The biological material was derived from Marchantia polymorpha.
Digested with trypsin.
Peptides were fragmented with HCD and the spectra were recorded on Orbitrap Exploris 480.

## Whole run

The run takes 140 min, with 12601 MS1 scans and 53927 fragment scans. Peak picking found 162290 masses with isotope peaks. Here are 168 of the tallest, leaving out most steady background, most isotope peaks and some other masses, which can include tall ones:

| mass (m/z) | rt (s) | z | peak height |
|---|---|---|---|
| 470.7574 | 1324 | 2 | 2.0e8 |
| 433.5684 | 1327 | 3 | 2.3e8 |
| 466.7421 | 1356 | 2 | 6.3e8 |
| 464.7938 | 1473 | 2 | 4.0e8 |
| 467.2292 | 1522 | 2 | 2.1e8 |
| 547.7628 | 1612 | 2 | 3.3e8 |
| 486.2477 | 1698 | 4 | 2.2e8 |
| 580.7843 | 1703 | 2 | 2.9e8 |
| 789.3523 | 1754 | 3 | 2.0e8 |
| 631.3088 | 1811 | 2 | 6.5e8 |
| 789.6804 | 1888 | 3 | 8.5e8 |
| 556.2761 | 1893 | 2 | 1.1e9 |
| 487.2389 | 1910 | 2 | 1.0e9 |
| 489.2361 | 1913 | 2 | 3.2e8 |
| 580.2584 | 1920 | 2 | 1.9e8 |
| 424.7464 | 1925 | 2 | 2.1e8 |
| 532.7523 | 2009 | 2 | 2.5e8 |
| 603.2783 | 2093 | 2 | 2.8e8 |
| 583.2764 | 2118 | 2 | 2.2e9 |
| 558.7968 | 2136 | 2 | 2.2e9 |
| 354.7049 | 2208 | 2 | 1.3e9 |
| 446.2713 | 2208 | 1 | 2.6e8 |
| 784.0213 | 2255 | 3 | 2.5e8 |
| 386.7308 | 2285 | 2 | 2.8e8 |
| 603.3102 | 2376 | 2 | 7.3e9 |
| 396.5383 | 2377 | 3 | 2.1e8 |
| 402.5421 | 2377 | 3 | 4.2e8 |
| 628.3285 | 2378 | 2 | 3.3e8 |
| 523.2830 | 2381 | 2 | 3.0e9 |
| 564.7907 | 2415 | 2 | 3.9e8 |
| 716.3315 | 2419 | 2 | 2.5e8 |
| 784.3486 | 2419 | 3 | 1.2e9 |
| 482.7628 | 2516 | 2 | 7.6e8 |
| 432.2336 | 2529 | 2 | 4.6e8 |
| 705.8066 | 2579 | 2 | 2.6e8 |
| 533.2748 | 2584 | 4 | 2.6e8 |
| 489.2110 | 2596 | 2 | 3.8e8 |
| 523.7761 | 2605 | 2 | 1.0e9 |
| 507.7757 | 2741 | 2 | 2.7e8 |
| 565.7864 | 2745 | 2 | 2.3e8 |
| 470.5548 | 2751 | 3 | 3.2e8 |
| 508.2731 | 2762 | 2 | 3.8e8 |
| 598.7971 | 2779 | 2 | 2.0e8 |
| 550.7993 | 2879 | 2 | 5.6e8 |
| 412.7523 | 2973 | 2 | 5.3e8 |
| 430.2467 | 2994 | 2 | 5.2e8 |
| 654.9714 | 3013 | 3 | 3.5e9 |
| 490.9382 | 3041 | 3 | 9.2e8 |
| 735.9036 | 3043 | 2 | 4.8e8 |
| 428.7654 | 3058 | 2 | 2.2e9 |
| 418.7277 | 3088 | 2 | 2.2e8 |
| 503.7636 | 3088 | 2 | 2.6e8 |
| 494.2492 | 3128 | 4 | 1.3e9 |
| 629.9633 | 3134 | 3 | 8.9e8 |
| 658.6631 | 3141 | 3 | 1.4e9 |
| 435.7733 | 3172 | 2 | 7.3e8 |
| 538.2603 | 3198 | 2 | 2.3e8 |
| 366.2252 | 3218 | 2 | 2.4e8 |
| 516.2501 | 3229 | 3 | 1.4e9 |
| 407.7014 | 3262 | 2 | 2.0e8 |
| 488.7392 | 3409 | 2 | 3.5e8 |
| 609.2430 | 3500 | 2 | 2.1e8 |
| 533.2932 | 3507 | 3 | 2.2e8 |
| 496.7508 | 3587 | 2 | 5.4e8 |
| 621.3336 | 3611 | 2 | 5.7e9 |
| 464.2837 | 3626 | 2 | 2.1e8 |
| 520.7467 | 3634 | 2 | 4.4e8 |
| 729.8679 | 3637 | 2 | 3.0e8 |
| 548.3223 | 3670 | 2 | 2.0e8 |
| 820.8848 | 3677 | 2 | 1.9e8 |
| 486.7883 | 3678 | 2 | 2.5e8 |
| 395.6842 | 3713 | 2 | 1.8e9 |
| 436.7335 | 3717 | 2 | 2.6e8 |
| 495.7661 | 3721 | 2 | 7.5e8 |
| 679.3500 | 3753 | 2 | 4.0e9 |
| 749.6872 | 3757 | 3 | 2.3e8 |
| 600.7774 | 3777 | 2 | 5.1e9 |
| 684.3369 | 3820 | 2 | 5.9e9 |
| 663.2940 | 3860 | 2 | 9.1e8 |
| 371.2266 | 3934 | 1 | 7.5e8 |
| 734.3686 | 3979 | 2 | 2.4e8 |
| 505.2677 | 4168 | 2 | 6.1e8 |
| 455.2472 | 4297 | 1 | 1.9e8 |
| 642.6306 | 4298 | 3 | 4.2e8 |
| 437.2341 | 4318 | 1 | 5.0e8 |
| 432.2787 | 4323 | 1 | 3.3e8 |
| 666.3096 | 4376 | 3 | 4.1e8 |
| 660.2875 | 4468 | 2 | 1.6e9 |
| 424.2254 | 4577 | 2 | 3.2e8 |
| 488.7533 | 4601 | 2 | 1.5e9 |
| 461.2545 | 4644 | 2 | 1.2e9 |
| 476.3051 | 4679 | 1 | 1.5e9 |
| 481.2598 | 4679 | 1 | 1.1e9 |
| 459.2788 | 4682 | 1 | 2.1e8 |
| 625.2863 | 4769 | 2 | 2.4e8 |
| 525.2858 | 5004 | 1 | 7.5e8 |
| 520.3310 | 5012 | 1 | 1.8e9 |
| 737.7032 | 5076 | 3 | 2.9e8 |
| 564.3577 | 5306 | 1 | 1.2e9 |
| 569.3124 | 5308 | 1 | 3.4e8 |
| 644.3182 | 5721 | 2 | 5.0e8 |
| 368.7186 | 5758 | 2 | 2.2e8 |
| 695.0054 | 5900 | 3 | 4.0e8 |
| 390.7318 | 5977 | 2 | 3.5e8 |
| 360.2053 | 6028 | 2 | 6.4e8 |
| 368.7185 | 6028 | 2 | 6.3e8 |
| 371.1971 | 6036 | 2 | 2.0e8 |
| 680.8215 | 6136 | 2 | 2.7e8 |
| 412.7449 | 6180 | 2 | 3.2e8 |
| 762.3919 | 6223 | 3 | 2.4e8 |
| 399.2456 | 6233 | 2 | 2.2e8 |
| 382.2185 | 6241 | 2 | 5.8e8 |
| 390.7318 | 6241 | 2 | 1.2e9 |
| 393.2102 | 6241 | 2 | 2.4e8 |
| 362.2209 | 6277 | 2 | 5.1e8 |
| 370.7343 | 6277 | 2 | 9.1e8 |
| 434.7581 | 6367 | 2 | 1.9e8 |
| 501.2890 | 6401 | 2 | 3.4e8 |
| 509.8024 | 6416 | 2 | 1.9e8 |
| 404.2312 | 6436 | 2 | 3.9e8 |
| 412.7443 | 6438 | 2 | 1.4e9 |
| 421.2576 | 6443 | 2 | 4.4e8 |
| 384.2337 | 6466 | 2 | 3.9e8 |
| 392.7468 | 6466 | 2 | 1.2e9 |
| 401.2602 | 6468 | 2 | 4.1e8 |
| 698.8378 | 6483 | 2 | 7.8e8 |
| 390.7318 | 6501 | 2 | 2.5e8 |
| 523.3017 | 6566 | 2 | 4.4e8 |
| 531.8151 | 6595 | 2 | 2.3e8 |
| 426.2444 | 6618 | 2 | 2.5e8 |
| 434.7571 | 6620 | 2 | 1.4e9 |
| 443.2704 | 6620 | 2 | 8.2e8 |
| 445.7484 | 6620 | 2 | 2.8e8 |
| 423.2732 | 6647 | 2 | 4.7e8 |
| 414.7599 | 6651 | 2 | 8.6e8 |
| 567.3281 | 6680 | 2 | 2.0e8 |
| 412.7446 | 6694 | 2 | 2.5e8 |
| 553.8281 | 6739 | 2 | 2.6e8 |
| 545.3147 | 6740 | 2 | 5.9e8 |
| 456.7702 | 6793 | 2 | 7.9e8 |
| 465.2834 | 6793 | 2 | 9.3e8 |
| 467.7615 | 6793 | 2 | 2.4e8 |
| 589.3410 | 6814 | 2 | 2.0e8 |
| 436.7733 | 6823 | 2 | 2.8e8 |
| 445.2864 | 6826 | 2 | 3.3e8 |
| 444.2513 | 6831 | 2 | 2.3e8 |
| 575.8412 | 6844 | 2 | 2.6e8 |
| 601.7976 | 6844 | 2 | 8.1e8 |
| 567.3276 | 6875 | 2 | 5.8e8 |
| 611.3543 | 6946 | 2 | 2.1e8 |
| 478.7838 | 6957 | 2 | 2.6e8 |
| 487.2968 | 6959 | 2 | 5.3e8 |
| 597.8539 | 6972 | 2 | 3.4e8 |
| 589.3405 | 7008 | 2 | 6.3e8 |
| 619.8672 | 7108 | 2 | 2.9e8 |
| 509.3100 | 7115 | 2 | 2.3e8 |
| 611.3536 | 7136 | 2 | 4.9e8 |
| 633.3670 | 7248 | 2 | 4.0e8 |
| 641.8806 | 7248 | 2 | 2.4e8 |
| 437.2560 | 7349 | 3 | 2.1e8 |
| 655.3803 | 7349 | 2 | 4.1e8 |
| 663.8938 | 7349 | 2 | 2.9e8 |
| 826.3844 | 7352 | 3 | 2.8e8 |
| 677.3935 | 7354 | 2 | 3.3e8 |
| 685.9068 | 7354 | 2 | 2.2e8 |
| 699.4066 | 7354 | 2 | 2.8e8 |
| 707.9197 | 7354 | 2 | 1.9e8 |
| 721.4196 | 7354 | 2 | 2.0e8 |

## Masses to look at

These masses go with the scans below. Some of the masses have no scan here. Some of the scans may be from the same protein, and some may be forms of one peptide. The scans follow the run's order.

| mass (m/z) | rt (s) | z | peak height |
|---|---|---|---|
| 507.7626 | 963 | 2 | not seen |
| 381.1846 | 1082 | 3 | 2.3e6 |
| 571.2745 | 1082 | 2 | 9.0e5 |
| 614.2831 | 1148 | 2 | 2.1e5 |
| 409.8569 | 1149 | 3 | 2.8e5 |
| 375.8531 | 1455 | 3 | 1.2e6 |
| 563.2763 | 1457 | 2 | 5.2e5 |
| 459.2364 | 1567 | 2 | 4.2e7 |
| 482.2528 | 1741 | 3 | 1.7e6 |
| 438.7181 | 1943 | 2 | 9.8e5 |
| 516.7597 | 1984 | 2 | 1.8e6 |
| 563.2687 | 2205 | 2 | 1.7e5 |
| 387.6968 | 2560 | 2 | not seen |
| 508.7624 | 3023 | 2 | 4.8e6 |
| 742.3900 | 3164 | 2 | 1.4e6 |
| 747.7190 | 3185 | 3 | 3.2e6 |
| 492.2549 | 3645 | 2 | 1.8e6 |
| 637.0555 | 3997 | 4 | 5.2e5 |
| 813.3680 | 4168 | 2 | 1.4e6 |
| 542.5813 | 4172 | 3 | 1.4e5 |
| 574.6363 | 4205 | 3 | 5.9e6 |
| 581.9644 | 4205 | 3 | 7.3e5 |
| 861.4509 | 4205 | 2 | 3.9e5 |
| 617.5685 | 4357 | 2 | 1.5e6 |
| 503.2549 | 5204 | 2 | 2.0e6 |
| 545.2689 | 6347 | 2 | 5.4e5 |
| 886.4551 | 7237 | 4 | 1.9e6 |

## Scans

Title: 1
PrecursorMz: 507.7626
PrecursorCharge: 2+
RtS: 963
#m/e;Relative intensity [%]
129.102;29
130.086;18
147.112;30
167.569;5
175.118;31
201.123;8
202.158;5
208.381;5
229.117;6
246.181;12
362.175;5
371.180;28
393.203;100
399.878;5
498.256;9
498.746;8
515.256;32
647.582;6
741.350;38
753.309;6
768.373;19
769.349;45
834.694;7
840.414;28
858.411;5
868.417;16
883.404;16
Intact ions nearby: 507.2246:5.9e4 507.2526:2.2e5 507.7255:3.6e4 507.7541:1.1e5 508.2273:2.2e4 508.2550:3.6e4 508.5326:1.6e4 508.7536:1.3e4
Proposed sequence: unidentified

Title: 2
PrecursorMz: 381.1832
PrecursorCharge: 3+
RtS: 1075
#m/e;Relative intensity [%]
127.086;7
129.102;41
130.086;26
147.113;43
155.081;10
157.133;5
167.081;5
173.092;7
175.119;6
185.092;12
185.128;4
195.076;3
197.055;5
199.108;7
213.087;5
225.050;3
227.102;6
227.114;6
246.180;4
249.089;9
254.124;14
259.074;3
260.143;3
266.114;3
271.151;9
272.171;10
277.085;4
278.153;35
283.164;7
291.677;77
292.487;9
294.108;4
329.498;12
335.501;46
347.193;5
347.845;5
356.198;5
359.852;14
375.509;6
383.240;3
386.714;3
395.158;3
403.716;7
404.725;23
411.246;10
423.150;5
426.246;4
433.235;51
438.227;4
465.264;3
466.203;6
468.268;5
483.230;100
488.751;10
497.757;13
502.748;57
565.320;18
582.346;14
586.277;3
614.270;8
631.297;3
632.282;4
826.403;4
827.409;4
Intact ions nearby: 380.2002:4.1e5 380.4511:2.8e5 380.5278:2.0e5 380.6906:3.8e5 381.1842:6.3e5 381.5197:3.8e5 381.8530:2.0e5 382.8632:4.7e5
Proposed sequence: M[Oxidation]EGPEPGRPR (almost certain, 99%)
Interpreted peaks: 175.119 is y(1) | 213.087 is b(2)-CH4SO | 249.089 is a(2) | 259.074 is b(2)-H2O | 272.171 is y(2) | 277.085 is b(2) | 283.164 is y(5)-NH3(2+) | 291.677 is y(5)(2+) | 347.193 is y(6)-H2O(2+) | 356.198 is y(6)(2+) | 359.852 is parent-CH4SO(3+) | 375.509 is parent-NH3(3+) | 404.725 is y(7)(2+) | 411.246 is y(3)-NH3 | 433.235 is y(8)(2+) | 468.268 is y(4)-NH3 | 488.751 is y(9)-H2O(2+) | 497.757 is y(9)(2+) | 565.320 is y(5)-NH3 | 582.346 is y(5)

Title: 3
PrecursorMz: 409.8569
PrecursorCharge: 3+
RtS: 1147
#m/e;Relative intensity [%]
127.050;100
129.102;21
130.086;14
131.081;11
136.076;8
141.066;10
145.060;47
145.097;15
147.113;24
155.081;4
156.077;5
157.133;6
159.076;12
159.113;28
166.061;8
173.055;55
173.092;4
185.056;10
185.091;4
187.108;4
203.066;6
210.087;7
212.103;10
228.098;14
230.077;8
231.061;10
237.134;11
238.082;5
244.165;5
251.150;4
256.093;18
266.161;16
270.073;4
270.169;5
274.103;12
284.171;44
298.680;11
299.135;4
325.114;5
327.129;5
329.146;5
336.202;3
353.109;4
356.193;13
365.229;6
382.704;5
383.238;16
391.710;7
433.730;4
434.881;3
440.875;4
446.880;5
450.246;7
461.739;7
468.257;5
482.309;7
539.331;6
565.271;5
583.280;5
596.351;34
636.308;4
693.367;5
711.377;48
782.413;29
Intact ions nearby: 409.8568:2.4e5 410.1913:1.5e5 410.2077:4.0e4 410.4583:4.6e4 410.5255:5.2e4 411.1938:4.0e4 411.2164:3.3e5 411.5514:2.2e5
Proposed sequence: GDDGTADGGVVHK (almost certain, 99%)
Interpreted peaks: 129.102 is y(1)-H2O | 130.086 is y(1)-NH3 | 131.081 is int GT-CO | 141.066 is int GT-H2O | 145.060 is a(2) | 145.097 is int TA-CO | 147.113 is y(1) | 155.081 is int TA-H2O | 159.076 is int GT | 173.055 is b(2) | 173.092 is int TA | 203.066 is int DD-CO | 230.077 is int DGG | 231.061 is int DD | 237.134 is int VH | 256.093 is int DGT-H2O | 266.161 is y(2)-H2O | 270.073 is b(3)-H2O | 270.169 is y(5)(2+) | 274.103 is int DGT | 284.171 is y(2) | 298.680 is y(6)(2+) | 329.146 is int DGGV | 336.202 is int VVH | 356.193 is y(7)(2+) | 365.229 is y(3)-H2O | 382.704 is y(8)-H2O(2+) | 383.238 is y(3) | 391.710 is y(8)(2+) | 461.739 is y(10)-H2O(2+) | 482.309 is y(4) | 539.331 is y(5) | 596.351 is y(6) | 693.367 is y(7)-H2O | 711.377 is y(7) | 782.413 is y(8)

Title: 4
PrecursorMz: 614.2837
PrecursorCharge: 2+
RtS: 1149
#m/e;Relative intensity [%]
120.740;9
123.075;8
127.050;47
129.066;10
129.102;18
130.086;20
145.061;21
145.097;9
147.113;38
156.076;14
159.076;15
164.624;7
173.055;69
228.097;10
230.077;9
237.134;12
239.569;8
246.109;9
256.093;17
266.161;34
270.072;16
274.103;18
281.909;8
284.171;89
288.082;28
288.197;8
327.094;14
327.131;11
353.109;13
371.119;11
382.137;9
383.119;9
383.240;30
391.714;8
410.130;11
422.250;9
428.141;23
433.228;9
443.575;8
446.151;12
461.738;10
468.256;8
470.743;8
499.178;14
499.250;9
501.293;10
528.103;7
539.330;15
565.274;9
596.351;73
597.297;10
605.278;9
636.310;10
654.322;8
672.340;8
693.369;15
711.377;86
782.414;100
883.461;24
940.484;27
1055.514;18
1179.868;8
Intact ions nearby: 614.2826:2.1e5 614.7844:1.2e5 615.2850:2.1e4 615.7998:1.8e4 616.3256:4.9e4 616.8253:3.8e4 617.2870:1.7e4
Same neutral mass as scan 3, in a different charge state and at about the same time. The peaks in common include that scan's y(1), y(2), y(3), y(5), y(6), y(7), y(8) and y(8)(2+).
Proposed sequence: GDDGTADGGVVHK (almost certain, 99%)
Interpreted peaks: 129.102 is y(1)-H2O | 130.086 is y(1)-NH3 | 145.061 is a(2) | 147.113 is y(1) | 159.076 is int GT | 173.055 is b(2) | 230.077 is int DGG | 237.134 is int VH | 256.093 is int DGT-H2O | 266.161 is y(2)-H2O | 270.072 is b(3)-H2O | 274.103 is int DGT | 284.171 is y(2) | 288.082 is b(3) | 327.094 is b(4)-H2O | 383.240 is y(3) | 391.714 is y(8)(2+) | 428.141 is b(5)-H2O | 433.228 is y(9)-H2O(2+) | 446.151 is b(5) | 461.738 is y(10)-H2O(2+) | 470.743 is y(10)(2+) | 499.178 is b(6)-H2O | 539.330 is y(5) | 596.351 is y(6) | 605.278 is parent-H2O(2+) | 693.369 is y(7)-H2O | 711.377 is y(7) | 782.414 is y(8) | 883.461 is y(9) | 940.484 is y(10) | 1055.514 is y(11)

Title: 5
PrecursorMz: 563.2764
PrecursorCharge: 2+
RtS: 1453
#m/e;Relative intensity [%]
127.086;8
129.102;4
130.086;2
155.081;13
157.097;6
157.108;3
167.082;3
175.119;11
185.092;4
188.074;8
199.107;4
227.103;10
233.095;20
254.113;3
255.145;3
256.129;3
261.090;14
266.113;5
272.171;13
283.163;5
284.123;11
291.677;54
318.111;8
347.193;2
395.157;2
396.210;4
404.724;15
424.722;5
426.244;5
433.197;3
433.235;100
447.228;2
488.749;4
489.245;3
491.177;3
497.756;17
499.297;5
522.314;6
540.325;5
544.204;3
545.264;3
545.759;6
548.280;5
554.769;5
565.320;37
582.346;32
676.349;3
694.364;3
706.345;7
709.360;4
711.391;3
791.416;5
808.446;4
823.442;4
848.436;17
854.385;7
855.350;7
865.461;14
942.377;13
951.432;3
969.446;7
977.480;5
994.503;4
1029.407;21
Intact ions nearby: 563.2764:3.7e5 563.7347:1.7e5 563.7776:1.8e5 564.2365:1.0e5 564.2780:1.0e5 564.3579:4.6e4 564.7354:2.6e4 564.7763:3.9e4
Relative to scan 2, this peptide measures about 15.99 Da lighter. The peaks in common include scan 2's y(1), y(2), y(5), y(5)(2+), y(7)(2+), y(8)(2+) and y(9)(2+). Shifted by that mass: that scan's b(2) to 261.090.
Proposed sequence: MEGPEPGRPR (almost certain, 99%)
Interpreted peaks: 127.086 is int GP-CO | 155.081 is int GP | 157.108 is y(1)-H2O | 175.119 is y(1) | 199.107 is int PE-CO | 227.103 is int PE | 233.095 is a(2) | 255.145 is y(2)-NH3 | 261.090 is b(2) | 266.113 is int EGP-H2O | 272.171 is y(2) | 283.163 is y(5)-NH3(2+) | 284.123 is int EGP | 291.677 is y(5)(2+) | 318.111 is b(3) | 347.193 is y(6)-H2O(2+) | 396.210 is y(7)-NH3(2+) | 404.724 is y(7)(2+) | 424.722 is y(8)-NH3(2+) | 433.235 is y(8)(2+) | 488.749 is y(9)-H2O(2+) | 489.245 is y(9)-NH3(2+) | 497.756 is y(9)(2+) | 544.204 is b(5) | 554.769 is parent-NH3(2+) | 565.320 is y(5)-NH3 | 582.346 is y(5) | 694.364 is y(6)-NH3 | 711.391 is y(6) | 791.416 is y(7)-NH3 | 808.446 is y(7) | 848.436 is y(8)-NH3 | 854.385 is b(8) | 865.461 is y(8) | 951.432 is b(9) | 977.480 is y(9)-NH3 | 994.503 is y(9)

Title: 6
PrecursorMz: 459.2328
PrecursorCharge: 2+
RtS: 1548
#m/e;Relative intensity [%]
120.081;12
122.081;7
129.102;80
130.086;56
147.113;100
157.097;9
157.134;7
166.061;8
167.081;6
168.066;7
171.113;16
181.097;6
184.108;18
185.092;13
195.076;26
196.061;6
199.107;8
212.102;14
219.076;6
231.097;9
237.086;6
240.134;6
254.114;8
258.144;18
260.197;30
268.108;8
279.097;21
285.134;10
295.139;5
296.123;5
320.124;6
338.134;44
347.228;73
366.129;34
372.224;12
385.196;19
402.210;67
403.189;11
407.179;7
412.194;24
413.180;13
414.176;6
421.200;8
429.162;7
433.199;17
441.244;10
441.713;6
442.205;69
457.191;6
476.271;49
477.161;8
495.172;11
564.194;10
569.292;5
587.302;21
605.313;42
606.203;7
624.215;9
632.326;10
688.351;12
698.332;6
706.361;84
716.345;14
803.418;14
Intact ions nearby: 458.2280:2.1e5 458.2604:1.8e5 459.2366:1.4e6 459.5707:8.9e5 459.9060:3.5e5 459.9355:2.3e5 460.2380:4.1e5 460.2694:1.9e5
Proposed sequence: NPTEESLK (almost certain, 99%)
Interpreted peaks: 129.102 is y(1)-H2O | 130.086 is y(1)-NH3 | 147.113 is y(1) | 171.113 is int PT-CO | 181.097 is int PT-H2O | 184.108 is a(2) | 195.076 is b(2)-NH3 | 199.107 is int PT | 212.102 is b(2) | 231.097 is int TE | 260.197 is y(2) | 295.139 is b(3)-H2O | 296.123 is b(3)-NH3 | 347.228 is y(3) | 402.210 is y(7)(2+) | 457.191 is int PTEE | 476.271 is y(4) | 587.302 is y(5)-H2O | 605.313 is y(5) | 688.351 is y(6)-H2O | 706.361 is y(6) | 803.418 is y(7)

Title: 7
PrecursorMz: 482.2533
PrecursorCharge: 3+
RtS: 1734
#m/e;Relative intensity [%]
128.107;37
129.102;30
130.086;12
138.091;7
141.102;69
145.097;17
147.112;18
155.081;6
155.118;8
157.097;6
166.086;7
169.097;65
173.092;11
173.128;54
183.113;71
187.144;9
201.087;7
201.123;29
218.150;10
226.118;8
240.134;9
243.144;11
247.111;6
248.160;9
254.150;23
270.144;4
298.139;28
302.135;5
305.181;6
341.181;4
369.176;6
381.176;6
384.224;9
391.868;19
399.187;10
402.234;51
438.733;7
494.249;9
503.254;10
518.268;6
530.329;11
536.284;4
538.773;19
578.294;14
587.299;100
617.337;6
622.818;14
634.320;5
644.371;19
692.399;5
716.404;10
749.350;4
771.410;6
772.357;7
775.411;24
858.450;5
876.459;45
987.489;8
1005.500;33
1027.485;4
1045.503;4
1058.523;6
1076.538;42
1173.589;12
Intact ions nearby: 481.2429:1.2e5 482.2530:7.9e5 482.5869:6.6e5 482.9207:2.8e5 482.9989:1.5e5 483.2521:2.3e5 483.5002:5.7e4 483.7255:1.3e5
Proposed sequence: none found

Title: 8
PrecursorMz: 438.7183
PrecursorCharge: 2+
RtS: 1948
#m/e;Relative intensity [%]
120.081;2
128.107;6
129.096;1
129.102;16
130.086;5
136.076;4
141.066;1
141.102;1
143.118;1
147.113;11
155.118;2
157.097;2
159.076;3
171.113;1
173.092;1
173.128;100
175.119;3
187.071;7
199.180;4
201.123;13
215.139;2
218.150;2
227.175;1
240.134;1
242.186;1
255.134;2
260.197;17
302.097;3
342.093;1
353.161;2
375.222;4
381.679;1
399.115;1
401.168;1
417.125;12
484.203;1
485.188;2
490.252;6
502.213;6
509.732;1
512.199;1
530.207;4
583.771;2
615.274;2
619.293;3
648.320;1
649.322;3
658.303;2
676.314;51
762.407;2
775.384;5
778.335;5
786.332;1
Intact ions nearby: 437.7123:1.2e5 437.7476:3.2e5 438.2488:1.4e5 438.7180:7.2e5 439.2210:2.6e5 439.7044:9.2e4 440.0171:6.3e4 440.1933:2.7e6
Proposed sequence: TVGEDDLK (almost certain, 99%)
Interpreted peaks: 129.102 is y(1)-H2O | 130.086 is y(1)-NH3 | 147.113 is y(1) | 157.097 is int VG | 159.076 is int GE-CO | 173.128 is a(2) | 187.071 is int GE | 201.123 is b(2) | 240.134 is b(3)-H2O | 242.186 is y(2)-H2O | 260.197 is y(2) | 302.097 is int GED | 375.222 is y(3) | 401.168 is int VGED | 417.125 is int GEDD | 484.203 is b(5)-H2O | 490.252 is y(4) | 502.213 is b(5) | 619.293 is y(5) | 658.303 is y(6)-H2O | 676.314 is y(6) | 775.384 is y(7)

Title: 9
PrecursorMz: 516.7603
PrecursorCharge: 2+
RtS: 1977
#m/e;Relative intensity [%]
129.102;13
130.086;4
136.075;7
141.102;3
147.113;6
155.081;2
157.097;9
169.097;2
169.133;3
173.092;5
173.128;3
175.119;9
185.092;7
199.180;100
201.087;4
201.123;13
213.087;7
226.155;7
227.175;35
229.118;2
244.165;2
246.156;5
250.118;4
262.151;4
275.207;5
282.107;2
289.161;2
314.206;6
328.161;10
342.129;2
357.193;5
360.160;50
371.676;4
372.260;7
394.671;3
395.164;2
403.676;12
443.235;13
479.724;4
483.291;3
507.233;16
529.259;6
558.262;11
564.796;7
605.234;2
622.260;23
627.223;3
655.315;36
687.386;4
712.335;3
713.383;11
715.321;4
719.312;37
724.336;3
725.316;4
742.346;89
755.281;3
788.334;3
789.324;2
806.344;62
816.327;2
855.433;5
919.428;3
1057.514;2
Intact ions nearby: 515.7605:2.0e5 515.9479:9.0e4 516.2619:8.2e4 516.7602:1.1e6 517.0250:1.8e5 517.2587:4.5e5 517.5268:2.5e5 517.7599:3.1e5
Proposed sequence: LISPDNM[Oxidation]AR (almost certain, 99%)
Interpreted peaks: 157.097 is int SP-CO | 173.128 is int IS-CO | 175.119 is y(1) | 185.092 is int SP | 199.180 is a(2) | 201.123 is int IS | 213.087 is int PD | 227.175 is b(2) | 246.156 is y(2) | 314.206 is b(3) | 328.161 is y(6)-CH4SO(2+) | 360.160 is y(6)(2+) | 371.676 is y(7)-CH4SO(2+) | 394.671 is y(7)-H2O(2+) | 395.164 is y(7)-NH3(2+) | 403.676 is y(7)(2+) | 443.235 is y(4)-CH4SO | 507.233 is y(4) | 558.262 is y(5)-CH4SO | 605.234 is y(5)-NH3 | 622.260 is y(5) | 655.315 is y(6)-CH4SO | 719.312 is y(6) | 742.346 is y(7)-CH4SO | 788.334 is y(7)-H2O | 789.324 is y(7)-NH3 | 806.344 is y(7) | 855.433 is y(8)-CH4SO | 919.428 is y(8)

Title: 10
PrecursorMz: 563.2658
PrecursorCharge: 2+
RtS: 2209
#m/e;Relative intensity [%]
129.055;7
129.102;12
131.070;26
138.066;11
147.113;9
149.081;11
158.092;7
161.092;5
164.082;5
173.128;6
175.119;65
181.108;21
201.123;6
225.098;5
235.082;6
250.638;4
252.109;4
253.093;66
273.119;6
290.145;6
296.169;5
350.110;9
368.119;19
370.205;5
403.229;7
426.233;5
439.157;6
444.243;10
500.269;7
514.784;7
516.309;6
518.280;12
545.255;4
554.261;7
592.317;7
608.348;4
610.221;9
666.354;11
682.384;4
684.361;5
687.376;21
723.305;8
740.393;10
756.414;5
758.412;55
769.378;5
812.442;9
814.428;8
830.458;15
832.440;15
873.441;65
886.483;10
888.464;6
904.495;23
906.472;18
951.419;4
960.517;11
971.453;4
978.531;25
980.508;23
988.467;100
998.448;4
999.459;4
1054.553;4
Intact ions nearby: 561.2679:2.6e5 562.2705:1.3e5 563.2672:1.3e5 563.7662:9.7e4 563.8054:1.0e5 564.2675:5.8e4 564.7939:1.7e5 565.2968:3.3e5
Proposed sequence: HDDAGNLIDR (almost certain, 99%)
Interpreted peaks: 158.092 is y(1)-NH3 | 175.119 is y(1) | 225.098 is a(2) | 235.082 is b(2)-H2O | 253.093 is b(2) | 273.119 is y(2)-NH3 | 290.145 is y(2) | 350.110 is b(3)-H2O | 368.119 is b(3) | 403.229 is y(3) | 439.157 is b(4) | 516.309 is y(4) | 554.261 is parent-H2O(2+) | 610.221 is b(6) | 687.376 is y(6) | 723.305 is b(7) | 758.412 is y(7) | 873.441 is y(8) | 951.419 is b(9) | 988.467 is y(9)

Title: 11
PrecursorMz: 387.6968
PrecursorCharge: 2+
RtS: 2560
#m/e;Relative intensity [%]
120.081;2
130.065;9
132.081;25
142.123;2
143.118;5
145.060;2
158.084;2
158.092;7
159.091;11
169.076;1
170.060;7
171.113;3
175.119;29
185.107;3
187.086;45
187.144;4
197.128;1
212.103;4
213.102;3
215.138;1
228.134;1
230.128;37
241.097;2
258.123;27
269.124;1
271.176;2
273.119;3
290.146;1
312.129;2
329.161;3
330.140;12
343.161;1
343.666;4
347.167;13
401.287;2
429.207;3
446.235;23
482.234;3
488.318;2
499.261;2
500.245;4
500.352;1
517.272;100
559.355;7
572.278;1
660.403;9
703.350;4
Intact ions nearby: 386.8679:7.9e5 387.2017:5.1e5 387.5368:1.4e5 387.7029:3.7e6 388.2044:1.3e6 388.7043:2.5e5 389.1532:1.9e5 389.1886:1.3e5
Proposed sequence: AWAVGDR (almost certain, 99%)
Interpreted peaks: 143.118 is int AV-CO | 158.092 is y(1)-NH3 | 159.091 is imm(W) | 171.113 is int AV | 175.119 is y(1) | 228.134 is int AVG | 230.128 is a(2) | 258.123 is b(2) | 273.119 is y(2)-NH3 | 290.146 is y(2) | 329.161 is b(3) | 330.140 is y(3)-NH3 | 343.161 is int AVGD | 343.666 is y(6)-NH3(2+) | 347.167 is y(3) | 429.207 is y(4)-NH3 | 446.235 is y(4) | 499.261 is y(5)-H2O | 500.245 is y(5)-NH3 | 517.272 is y(5) | 703.350 is y(6)

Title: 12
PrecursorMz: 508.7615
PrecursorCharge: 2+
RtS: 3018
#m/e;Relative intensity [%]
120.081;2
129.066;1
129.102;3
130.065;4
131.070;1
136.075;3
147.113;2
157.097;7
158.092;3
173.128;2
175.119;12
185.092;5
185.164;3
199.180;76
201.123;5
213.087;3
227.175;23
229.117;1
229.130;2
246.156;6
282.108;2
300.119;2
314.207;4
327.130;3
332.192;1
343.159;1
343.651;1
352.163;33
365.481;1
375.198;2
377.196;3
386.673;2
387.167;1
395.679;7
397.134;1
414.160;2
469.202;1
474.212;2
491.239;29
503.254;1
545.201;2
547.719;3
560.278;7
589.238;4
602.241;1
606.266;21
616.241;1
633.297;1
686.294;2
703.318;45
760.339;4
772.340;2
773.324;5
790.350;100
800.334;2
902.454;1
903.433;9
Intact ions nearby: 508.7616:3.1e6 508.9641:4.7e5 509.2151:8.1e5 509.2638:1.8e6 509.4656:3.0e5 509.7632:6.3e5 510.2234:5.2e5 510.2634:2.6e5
Relative to scan 9, this peptide measures about 16.00 Da lighter. The peaks in common include that scan's b(2), b(3), y(1) and y(2). Shifted by that mass, divided by the ion's charge: scan 9's y(4) to 491.239, y(5) to 606.266, y(6) to 703.318, y(6)(2+) to 352.163, y(7) to 790.350.
Proposed sequence: LISPDNMAR (almost certain, 99%)
Interpreted peaks: 157.097 is int SP-CO | 158.092 is y(1)-NH3 | 173.128 is int IS-CO | 175.119 is y(1) | 185.092 is int SP | 199.180 is a(2) | 201.123 is int IS | 213.087 is int PD | 227.175 is b(2) | 229.130 is y(2)-NH3 | 246.156 is y(2) | 282.108 is int SPD-H2O | 300.119 is int SPD | 314.207 is b(3) | 327.130 is int PDN | 343.159 is y(6)-H2O(2+) | 343.651 is y(6)-NH3(2+) | 352.163 is y(6)(2+) | 377.196 is y(3) | 386.673 is y(7)-H2O(2+) | 387.167 is y(7)-NH3(2+) | 395.679 is y(7)(2+) | 414.160 is int SPDN | 474.212 is y(4)-NH3 | 491.239 is y(4) | 589.238 is y(5)-NH3 | 606.266 is y(5) | 686.294 is y(6)-NH3 | 703.318 is y(6) | 772.340 is y(7)-H2O | 773.324 is y(7)-NH3 | 790.350 is y(7) | 903.433 is y(8)

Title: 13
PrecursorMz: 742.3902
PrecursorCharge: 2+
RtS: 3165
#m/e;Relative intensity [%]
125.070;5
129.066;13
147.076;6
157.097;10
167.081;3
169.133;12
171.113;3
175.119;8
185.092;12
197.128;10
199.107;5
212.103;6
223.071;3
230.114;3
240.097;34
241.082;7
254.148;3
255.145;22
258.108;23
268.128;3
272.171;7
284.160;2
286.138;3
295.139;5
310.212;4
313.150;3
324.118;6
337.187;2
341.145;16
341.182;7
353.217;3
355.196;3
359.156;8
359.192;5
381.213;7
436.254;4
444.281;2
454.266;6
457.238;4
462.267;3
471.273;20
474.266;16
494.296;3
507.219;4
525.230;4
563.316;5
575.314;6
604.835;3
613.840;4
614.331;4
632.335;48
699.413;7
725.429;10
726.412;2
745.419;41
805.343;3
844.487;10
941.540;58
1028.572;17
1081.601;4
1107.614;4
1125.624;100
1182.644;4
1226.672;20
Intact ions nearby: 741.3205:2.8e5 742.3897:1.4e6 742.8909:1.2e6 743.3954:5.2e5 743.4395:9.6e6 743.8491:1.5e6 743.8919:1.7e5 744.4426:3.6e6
Proposed sequence: EQTPSPVIGTPTTR (almost certain, 99%)
Interpreted peaks: 157.097 is int PS-CO | 167.081 is int PS-H2O | 169.133 is int PV-CO | 171.113 is int IG | 175.119 is y(1) | 185.092 is int PS | 197.128 is int PV | 199.107 is int TP | 230.114 is a(2) | 240.097 is b(2)-H2O | 241.082 is b(2)-NH3 | 258.108 is b(2) | 268.128 is int TPS-H2O | 284.160 is int SPV | 286.138 is int TPS | 310.212 is int PVI | 341.145 is b(3)-H2O | 359.156 is b(3) | 381.213 is int PSPV | 457.238 is y(4)-NH3 | 462.267 is y(9)-H2O(2+) | 471.273 is y(9)(2+) | 474.266 is y(4) | 494.296 is int PSPVI | 525.230 is b(5)-H2O | 563.316 is y(11)(2+) | 575.314 is y(5) | 604.835 is y(12)-H2O(2+) | 613.840 is y(12)(2+) | 632.335 is y(6) | 745.419 is y(7) | 844.487 is y(8) | 941.540 is y(9) | 1028.572 is y(10) | 1107.614 is y(11)-H2O | 1125.624 is y(11) | 1226.672 is y(12)

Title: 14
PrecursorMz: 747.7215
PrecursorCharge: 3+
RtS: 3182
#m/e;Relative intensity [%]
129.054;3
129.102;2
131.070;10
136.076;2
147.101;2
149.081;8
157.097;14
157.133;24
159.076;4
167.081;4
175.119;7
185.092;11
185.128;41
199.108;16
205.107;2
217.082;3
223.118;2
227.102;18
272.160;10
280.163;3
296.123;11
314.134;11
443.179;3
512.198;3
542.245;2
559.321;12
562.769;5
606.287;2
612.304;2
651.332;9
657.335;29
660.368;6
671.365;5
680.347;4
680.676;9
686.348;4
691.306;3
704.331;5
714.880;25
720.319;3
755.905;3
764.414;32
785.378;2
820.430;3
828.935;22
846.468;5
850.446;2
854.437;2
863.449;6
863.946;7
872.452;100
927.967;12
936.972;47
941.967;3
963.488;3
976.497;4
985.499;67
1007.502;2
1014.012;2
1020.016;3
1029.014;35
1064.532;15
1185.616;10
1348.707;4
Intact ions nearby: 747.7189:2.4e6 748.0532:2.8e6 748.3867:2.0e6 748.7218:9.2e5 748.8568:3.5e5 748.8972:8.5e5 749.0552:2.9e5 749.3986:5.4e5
Proposed sequence: LASPESEVSRPNQVSTPVSTR (almost certain, 99%)
Interpreted peaks: 157.097 is int SP-CO | 157.133 is a(2) | 159.076 is int AS | 167.081 is int SP-H2O | 175.119 is y(1) | 185.092 is int SP | 185.128 is b(2) | 199.108 is int TP | 217.082 is int ES | 227.102 is int PE | 272.160 is b(3) | 280.163 is y(5)(2+) | 296.123 is int SPE-H2O | 314.134 is int SPE | 443.179 is int PESE | 542.245 is int PESEV | 559.321 is y(5) | 657.335 is y(18)(3+) | 660.368 is y(6) | 671.365 is y(12)(2+) | 686.348 is y(19)(3+) | 714.880 is y(13)(2+) | 755.905 is y(14)-NH3(2+) | 764.414 is y(14)(2+) | 828.935 is y(15)(2+) | 846.468 is y(8) | 863.449 is y(16)-H2O(2+) | 863.946 is y(16)-NH3(2+) | 872.452 is y(16)(2+) | 927.967 is y(17)-H2O(2+) | 936.972 is y(17)(2+) | 976.497 is y(18)-H2O(2+) | 985.499 is y(18)(2+) | 1020.016 is y(19)-H2O(2+) | 1029.014 is y(19)(2+) | 1064.532 is y(20)(2+) | 1185.616 is y(11)

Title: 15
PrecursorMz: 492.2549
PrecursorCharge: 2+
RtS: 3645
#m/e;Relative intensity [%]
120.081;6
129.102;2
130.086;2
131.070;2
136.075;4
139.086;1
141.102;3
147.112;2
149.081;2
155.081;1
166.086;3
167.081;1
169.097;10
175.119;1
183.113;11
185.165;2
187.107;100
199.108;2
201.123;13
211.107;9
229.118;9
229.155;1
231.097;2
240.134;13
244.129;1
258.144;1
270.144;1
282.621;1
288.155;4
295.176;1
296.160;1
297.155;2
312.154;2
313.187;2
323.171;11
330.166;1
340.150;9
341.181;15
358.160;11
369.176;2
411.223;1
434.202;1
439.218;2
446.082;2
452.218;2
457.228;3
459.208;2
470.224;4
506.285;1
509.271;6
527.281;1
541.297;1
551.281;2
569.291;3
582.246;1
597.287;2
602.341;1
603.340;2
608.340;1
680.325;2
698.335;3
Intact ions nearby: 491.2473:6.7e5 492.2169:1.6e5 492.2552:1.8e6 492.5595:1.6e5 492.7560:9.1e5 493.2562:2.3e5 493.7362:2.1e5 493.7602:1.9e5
Proposed sequence: EVEVPAATPA (almost certain, 99%)
Interpreted peaks: 169.097 is y(2)-H2O | 187.107 is y(2) | 199.108 is int TP | 201.123 is a(2) | 211.107 is b(2)-H2O | 229.118 is b(2) | 240.134 is int PAA | 244.129 is int AAT | 270.144 is y(3)-H2O | 288.155 is y(3) | 330.166 is a(3) | 340.150 is b(3)-H2O | 341.181 is y(4)-H2O | 358.160 is b(3) | 439.218 is b(4)-H2O | 457.228 is b(4) | 509.271 is y(6)-H2O | 527.281 is y(6) | 608.340 is y(7)-H2O

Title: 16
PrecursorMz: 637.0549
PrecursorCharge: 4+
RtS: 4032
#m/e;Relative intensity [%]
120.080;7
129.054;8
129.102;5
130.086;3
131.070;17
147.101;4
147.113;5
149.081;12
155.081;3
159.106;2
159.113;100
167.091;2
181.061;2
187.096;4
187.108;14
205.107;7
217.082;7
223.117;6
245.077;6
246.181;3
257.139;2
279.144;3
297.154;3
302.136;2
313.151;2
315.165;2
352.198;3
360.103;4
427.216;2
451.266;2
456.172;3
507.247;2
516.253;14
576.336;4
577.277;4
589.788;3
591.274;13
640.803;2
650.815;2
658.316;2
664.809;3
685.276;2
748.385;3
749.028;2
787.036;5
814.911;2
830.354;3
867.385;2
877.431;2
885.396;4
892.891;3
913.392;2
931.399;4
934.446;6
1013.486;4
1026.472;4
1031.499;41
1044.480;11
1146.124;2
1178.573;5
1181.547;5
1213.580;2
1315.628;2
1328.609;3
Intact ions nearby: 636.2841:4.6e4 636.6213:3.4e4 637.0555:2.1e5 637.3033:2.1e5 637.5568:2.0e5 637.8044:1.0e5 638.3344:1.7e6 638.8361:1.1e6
Proposed sequence: SVDEDENKVTIHFPGEGDTQTVK (almost certain, 99%)
Interpreted peaks: 120.080 is imm(F) | 129.102 is y(1)-H2O | 130.086 is y(1)-NH3 | 147.113 is y(1) | 155.081 is int PG | 159.113 is a(2) | 187.108 is b(2) | 217.082 is int DT | 245.077 is int DE | 246.181 is y(2) | 302.136 is b(3) | 352.198 is int TIH | 360.103 is int DED | 451.266 is int VTIH | 456.172 is int PGEGD | 507.247 is y(10)-H2O(2+) | 516.253 is y(10)(2+) | 576.336 is y(5) | 589.788 is y(11)(2+) | 658.316 is y(12)(2+) | 748.385 is y(7) | 787.036 is y(21)(3+) | 814.911 is y(15)(2+) | 877.431 is y(8) | 934.446 is y(9) | 1013.486 is y(10)-H2O | 1031.499 is y(10) | 1178.573 is y(11) | 1315.628 is y(12)

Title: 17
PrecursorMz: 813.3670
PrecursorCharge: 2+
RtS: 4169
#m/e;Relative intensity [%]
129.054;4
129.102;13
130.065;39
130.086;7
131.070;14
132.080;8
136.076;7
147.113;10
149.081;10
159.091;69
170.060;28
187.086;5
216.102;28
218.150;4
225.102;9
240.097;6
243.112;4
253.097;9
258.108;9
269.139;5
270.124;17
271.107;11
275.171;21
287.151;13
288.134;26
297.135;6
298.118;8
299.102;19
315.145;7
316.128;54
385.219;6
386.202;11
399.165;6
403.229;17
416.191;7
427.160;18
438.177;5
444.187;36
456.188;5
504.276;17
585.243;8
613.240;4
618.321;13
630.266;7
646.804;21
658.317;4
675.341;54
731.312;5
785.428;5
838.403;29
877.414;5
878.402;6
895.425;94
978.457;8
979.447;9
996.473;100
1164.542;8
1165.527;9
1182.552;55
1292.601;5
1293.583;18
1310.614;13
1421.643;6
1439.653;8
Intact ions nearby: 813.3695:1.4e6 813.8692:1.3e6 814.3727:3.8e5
Proposed sequence: WEQWTGYGNTQGAK (almost certain, 99%)
Interpreted peaks: 129.102 is y(1)-H2O | 130.086 is y(1)-NH3 | 136.076 is imm(Y) | 147.113 is y(1) | 159.091 is imm(W) | 218.150 is y(2) | 240.097 is int EQ-H2O | 258.108 is int EQ | 275.171 is y(3) | 287.151 is int QW-CO | 288.134 is a(2) | 298.118 is b(2)-H2O | 315.145 is int QW | 316.128 is b(2) | 385.219 is y(4)-H2O | 386.202 is y(4)-NH3 | 403.229 is y(4) | 416.191 is a(3) | 427.160 is b(3)-NH3 | 444.187 is b(3) | 504.276 is y(5) | 613.240 is b(4)-NH3 | 618.321 is y(6) | 630.266 is b(4) | 646.804 is y(12)-H2O(2+) | 658.317 is y(7)-NH3 | 675.341 is y(7) | 731.312 is b(5) | 838.403 is y(8) | 877.414 is y(9)-H2O | 878.402 is y(9)-NH3 | 895.425 is y(9) | 978.457 is y(10)-H2O | 979.447 is y(10)-NH3 | 996.473 is y(10) | 1164.542 is y(11)-H2O | 1165.527 is y(11)-NH3 | 1182.552 is y(11) | 1292.601 is y(12)-H2O | 1293.583 is y(12)-NH3 | 1310.614 is y(12) | 1421.643 is y(13)-H2O | 1439.653 is y(13)

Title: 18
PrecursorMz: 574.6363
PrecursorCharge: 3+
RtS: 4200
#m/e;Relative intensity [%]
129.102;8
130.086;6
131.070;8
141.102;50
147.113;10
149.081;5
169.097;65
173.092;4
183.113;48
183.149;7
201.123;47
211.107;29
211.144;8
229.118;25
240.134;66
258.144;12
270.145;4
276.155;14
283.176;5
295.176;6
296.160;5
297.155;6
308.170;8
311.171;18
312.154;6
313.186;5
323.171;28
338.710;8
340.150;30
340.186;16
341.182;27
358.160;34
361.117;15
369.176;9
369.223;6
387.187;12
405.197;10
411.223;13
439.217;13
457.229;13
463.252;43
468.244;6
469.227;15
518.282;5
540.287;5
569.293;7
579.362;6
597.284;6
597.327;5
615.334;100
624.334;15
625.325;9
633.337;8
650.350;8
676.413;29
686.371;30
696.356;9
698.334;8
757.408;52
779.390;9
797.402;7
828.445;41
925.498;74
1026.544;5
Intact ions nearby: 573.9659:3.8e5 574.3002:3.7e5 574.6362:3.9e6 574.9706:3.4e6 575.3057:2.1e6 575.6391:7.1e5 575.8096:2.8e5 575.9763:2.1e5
Against scan 15, the neutral mass is about 738.39 Da heavier. Recurring here: scan 15's b(2), b(3) and b(4). Moved by the same mass: scan 15's y(2) to 925.498 (y(9) here), y(3) to 1026.544 (y(10) here).
Proposed sequence: EVEVPAATPAAAPLEEK (almost certain, 99%)
Interpreted peaks: 129.102 is y(1)-H2O | 130.086 is y(1)-NH3 | 141.102 is int PA-CO | 147.113 is y(1) | 169.097 is int PA | 173.092 is int AT | 183.149 is int PL-CO | 201.123 is a(2) | 211.107 is b(2)-H2O | 211.144 is int PL | 229.118 is b(2) | 240.134 is int PAA | 258.144 is y(2)-H2O | 270.145 is int ATP | 276.155 is y(2) | 308.170 is y(5)(2+) | 311.171 is int PAAA | 340.150 is b(3)-H2O | 340.186 is int PLE | 341.182 is int PAAT | 358.160 is b(3) | 387.187 is y(3)-H2O | 405.197 is y(3) | 411.223 is int APLE | 439.217 is b(4)-H2O | 457.229 is b(4) | 463.252 is y(9)(2+) | 469.227 is int PLEE | 518.282 is y(4) | 540.287 is y(11)-H2O(2+) | 597.327 is y(5)-H2O | 615.334 is y(5) | 624.334 is y(13)-H2O(2+) | 633.337 is y(13)(2+) | 686.371 is y(6) | 696.356 is b(7) | 757.408 is y(7) | 779.390 is b(8)-H2O | 797.402 is b(8) | 828.445 is y(8) | 925.498 is y(9) | 1026.544 is y(10)
Apparently also in the isolation window: MNDLPPLPPR/2 at m/z 575.31, with 361.117 is b(3) | 369.223 is y(3) | 579.362 is y(5) | 676.413 is y(6)

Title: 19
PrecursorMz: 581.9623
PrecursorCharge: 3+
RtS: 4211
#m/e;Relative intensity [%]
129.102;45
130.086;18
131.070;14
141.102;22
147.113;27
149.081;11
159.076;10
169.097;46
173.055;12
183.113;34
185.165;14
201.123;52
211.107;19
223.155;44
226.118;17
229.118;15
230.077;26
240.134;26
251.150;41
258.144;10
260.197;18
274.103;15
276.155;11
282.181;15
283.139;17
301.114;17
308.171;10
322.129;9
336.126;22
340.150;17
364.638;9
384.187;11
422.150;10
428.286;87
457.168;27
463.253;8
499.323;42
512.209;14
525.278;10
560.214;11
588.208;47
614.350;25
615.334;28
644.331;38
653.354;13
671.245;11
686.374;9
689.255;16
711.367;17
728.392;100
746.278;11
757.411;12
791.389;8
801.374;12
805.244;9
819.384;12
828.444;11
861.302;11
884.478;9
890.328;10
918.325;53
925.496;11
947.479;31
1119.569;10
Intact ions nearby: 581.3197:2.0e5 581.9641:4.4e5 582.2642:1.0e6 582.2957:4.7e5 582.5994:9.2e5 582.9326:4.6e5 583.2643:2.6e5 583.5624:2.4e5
Proposed sequence: unknown

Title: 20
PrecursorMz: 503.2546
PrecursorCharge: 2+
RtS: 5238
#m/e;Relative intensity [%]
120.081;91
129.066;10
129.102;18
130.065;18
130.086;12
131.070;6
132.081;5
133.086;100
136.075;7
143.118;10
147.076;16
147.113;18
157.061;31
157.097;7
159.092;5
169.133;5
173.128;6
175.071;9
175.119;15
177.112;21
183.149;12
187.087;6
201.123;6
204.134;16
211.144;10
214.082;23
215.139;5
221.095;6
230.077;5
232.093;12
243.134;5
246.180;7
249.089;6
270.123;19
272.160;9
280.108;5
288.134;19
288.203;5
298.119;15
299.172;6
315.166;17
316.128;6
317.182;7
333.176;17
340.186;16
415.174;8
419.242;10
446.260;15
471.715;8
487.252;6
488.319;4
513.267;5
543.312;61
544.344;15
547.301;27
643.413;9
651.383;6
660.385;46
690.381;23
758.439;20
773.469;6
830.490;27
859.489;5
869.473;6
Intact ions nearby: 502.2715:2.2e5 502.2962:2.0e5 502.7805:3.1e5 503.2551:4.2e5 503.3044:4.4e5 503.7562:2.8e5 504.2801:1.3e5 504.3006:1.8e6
Proposed sequence: EWFPLEGK (highly likely, 95%)
Interpreted peaks: 120.081 is imm(F) | 129.102 is y(1)-H2O | 130.086 is y(1)-NH3 | 147.113 is y(1) | 159.092 is imm(W) | 204.134 is y(2) | 272.160 is y(5)(2+) | 288.134 is a(2) | 298.119 is b(2)-H2O | 315.166 is y(3)-H2O | 316.128 is b(2) | 333.176 is y(3) | 340.186 is int PLE | 446.260 is y(4) | 487.252 is int FPLE | 543.312 is y(5) | 690.381 is y(6)

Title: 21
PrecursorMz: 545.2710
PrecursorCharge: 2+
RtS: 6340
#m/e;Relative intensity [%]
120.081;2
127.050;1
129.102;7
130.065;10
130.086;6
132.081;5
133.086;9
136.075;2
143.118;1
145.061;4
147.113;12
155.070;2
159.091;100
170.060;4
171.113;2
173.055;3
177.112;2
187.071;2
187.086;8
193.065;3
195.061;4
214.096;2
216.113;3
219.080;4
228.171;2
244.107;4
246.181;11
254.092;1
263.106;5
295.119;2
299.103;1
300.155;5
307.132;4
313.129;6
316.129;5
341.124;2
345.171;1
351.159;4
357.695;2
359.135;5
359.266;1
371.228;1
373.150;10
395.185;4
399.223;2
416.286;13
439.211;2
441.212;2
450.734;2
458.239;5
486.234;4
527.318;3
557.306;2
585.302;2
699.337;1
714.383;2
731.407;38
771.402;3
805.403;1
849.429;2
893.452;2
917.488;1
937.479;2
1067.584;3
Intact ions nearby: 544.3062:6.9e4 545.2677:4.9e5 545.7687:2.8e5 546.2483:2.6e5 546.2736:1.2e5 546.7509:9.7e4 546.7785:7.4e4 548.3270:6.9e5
Proposed sequence: DGWWEGIVK (almost certain, 99%)
Interpreted peaks: 129.102 is y(1)-H2O | 130.086 is y(1)-NH3 | 143.118 is int GI-CO | 145.061 is a(2) | 147.113 is y(1) | 159.091 is imm(W) | 171.113 is int GI | 173.055 is b(2) | 187.071 is int EG | 216.113 is int GW-CO | 228.171 is y(2)-H2O | 244.107 is int GW | 246.181 is y(2) | 300.155 is int EGI | 316.129 is int WE | 341.124 is b(3)-H2O | 357.695 is y(6)-NH3(2+) | 359.135 is b(3) | 359.266 is y(3) | 373.150 is int WEG | 399.223 is int EGIV | 416.286 is y(4) | 450.734 is y(7)-NH3(2+) | 486.234 is int WEGI | 527.318 is y(5)-H2O | 714.383 is y(6)-NH3 | 731.407 is y(6) | 917.488 is y(7)

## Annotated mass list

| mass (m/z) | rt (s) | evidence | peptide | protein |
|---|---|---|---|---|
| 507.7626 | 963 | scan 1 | no label | - |
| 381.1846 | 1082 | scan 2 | M[Oxidation]EGPEPGRPR | QLQ domain-containing protein (A0AAF6BMA9) |
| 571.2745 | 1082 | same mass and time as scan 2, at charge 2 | M[Oxidation]EGPEPGRPR | QLQ domain-containing protein (A0AAF6BMA9) |
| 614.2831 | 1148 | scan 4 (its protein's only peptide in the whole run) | GDDGTADGGVVHK | Spermatogenesis-associated protein 20-like TRX domain-containing protein (A0A176VST0) (rests on one peptide) |
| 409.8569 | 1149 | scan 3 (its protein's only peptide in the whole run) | GDDGTADGGVVHK | Spermatogenesis-associated protein 20-like TRX domain-containing protein (A0A176VST0) (rests on one peptide) |
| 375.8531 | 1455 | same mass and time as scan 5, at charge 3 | MEGPEPGRPR | QLQ domain-containing protein (A0AAF6BMA9) |
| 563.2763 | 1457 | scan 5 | MEGPEPGRPR | QLQ domain-containing protein (A0AAF6BMA9) |
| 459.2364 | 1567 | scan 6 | NPTEESLK | Plasma membrane-associated cation-binding protein 1 (A0A176VJD4) |
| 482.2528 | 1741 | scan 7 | no label | - |
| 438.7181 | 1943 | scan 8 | TVGEDDLK | non-specific serine/threonine protein kinase (A0A176VD59) |
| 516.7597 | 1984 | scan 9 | LISPDNM[Oxidation]AR | QLQ domain-containing protein (A0AAF6BMA9) |
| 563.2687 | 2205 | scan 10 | HDDAGNLIDR | non-specific serine/threonine protein kinase (A0A176VD59) |
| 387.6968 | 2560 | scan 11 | AWAVGDR | QLQ domain-containing protein (A0AAF6BMA9) |
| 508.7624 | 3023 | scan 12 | LISPDNMAR | QLQ domain-containing protein (A0AAF6BMA9) |
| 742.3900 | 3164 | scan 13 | EQTPSPVIGTPTTR | QLQ domain-containing protein (A0AAF6BMA9) |
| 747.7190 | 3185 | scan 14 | LASPESEVSRPNQVSTPVSTR | QLQ domain-containing protein (A0AAF6BMA9) |
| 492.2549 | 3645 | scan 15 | EVEVPAATPA | Plasma membrane-associated cation-binding protein 1 (A0A176VJD4) |
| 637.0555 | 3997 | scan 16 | SVDEDENKVTIHFPGEGDTQTVK | QLQ domain-containing protein (A0AAF6BMA9) |
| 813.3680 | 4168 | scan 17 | WEQWTGYGNTQGAK | QLQ domain-containing protein (A0AAF6BMA9) |
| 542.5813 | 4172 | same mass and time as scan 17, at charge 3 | WEQWTGYGNTQGAK | QLQ domain-containing protein (A0AAF6BMA9) |
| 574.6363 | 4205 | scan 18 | EVEVPAATPAAAPLEEK | Plasma membrane-associated cation-binding protein 1 (A0A176VJD4) |
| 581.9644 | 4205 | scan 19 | no label | - |
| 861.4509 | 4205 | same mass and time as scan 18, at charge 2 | EVEVPAATPAAAPLEEK | Plasma membrane-associated cation-binding protein 1 (A0A176VJD4) |
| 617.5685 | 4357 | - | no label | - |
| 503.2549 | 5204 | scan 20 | EWFPLEGK | QLQ domain-containing protein (A0AAF6BMA9) |
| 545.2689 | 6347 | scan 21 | DGWWEGIVK | QLQ domain-containing protein (A0AAF6BMA9) |
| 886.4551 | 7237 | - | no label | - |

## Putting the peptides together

- Scans 2, 5, 9, 11, 12, 13, 14, 16, 17, 20 and 21: 9 peptides of QLQ domain-containing protein (Mp_6g01160, A0AAF6BMA9). These scans cover residues 736-753, 756-764, 784-790, 797-828, 843-856, 940-960 and 1021-1034 of its 1051 residues.
- Scans 6, 15 and 18: 3 peptides of Plasma membrane-associated cation-binding protein 1 (AXG93_4698s1220, A0A176VJD4). These scans cover residues 70-77 and 176-192 of its 267 residues.
- Scans 8 and 10: 2 peptides of non-specific serine/threonine protein kinase (AXG93_163s1400, A0A176VD59). These scans cover residues 136-145 and 575-582 of its 600 residues.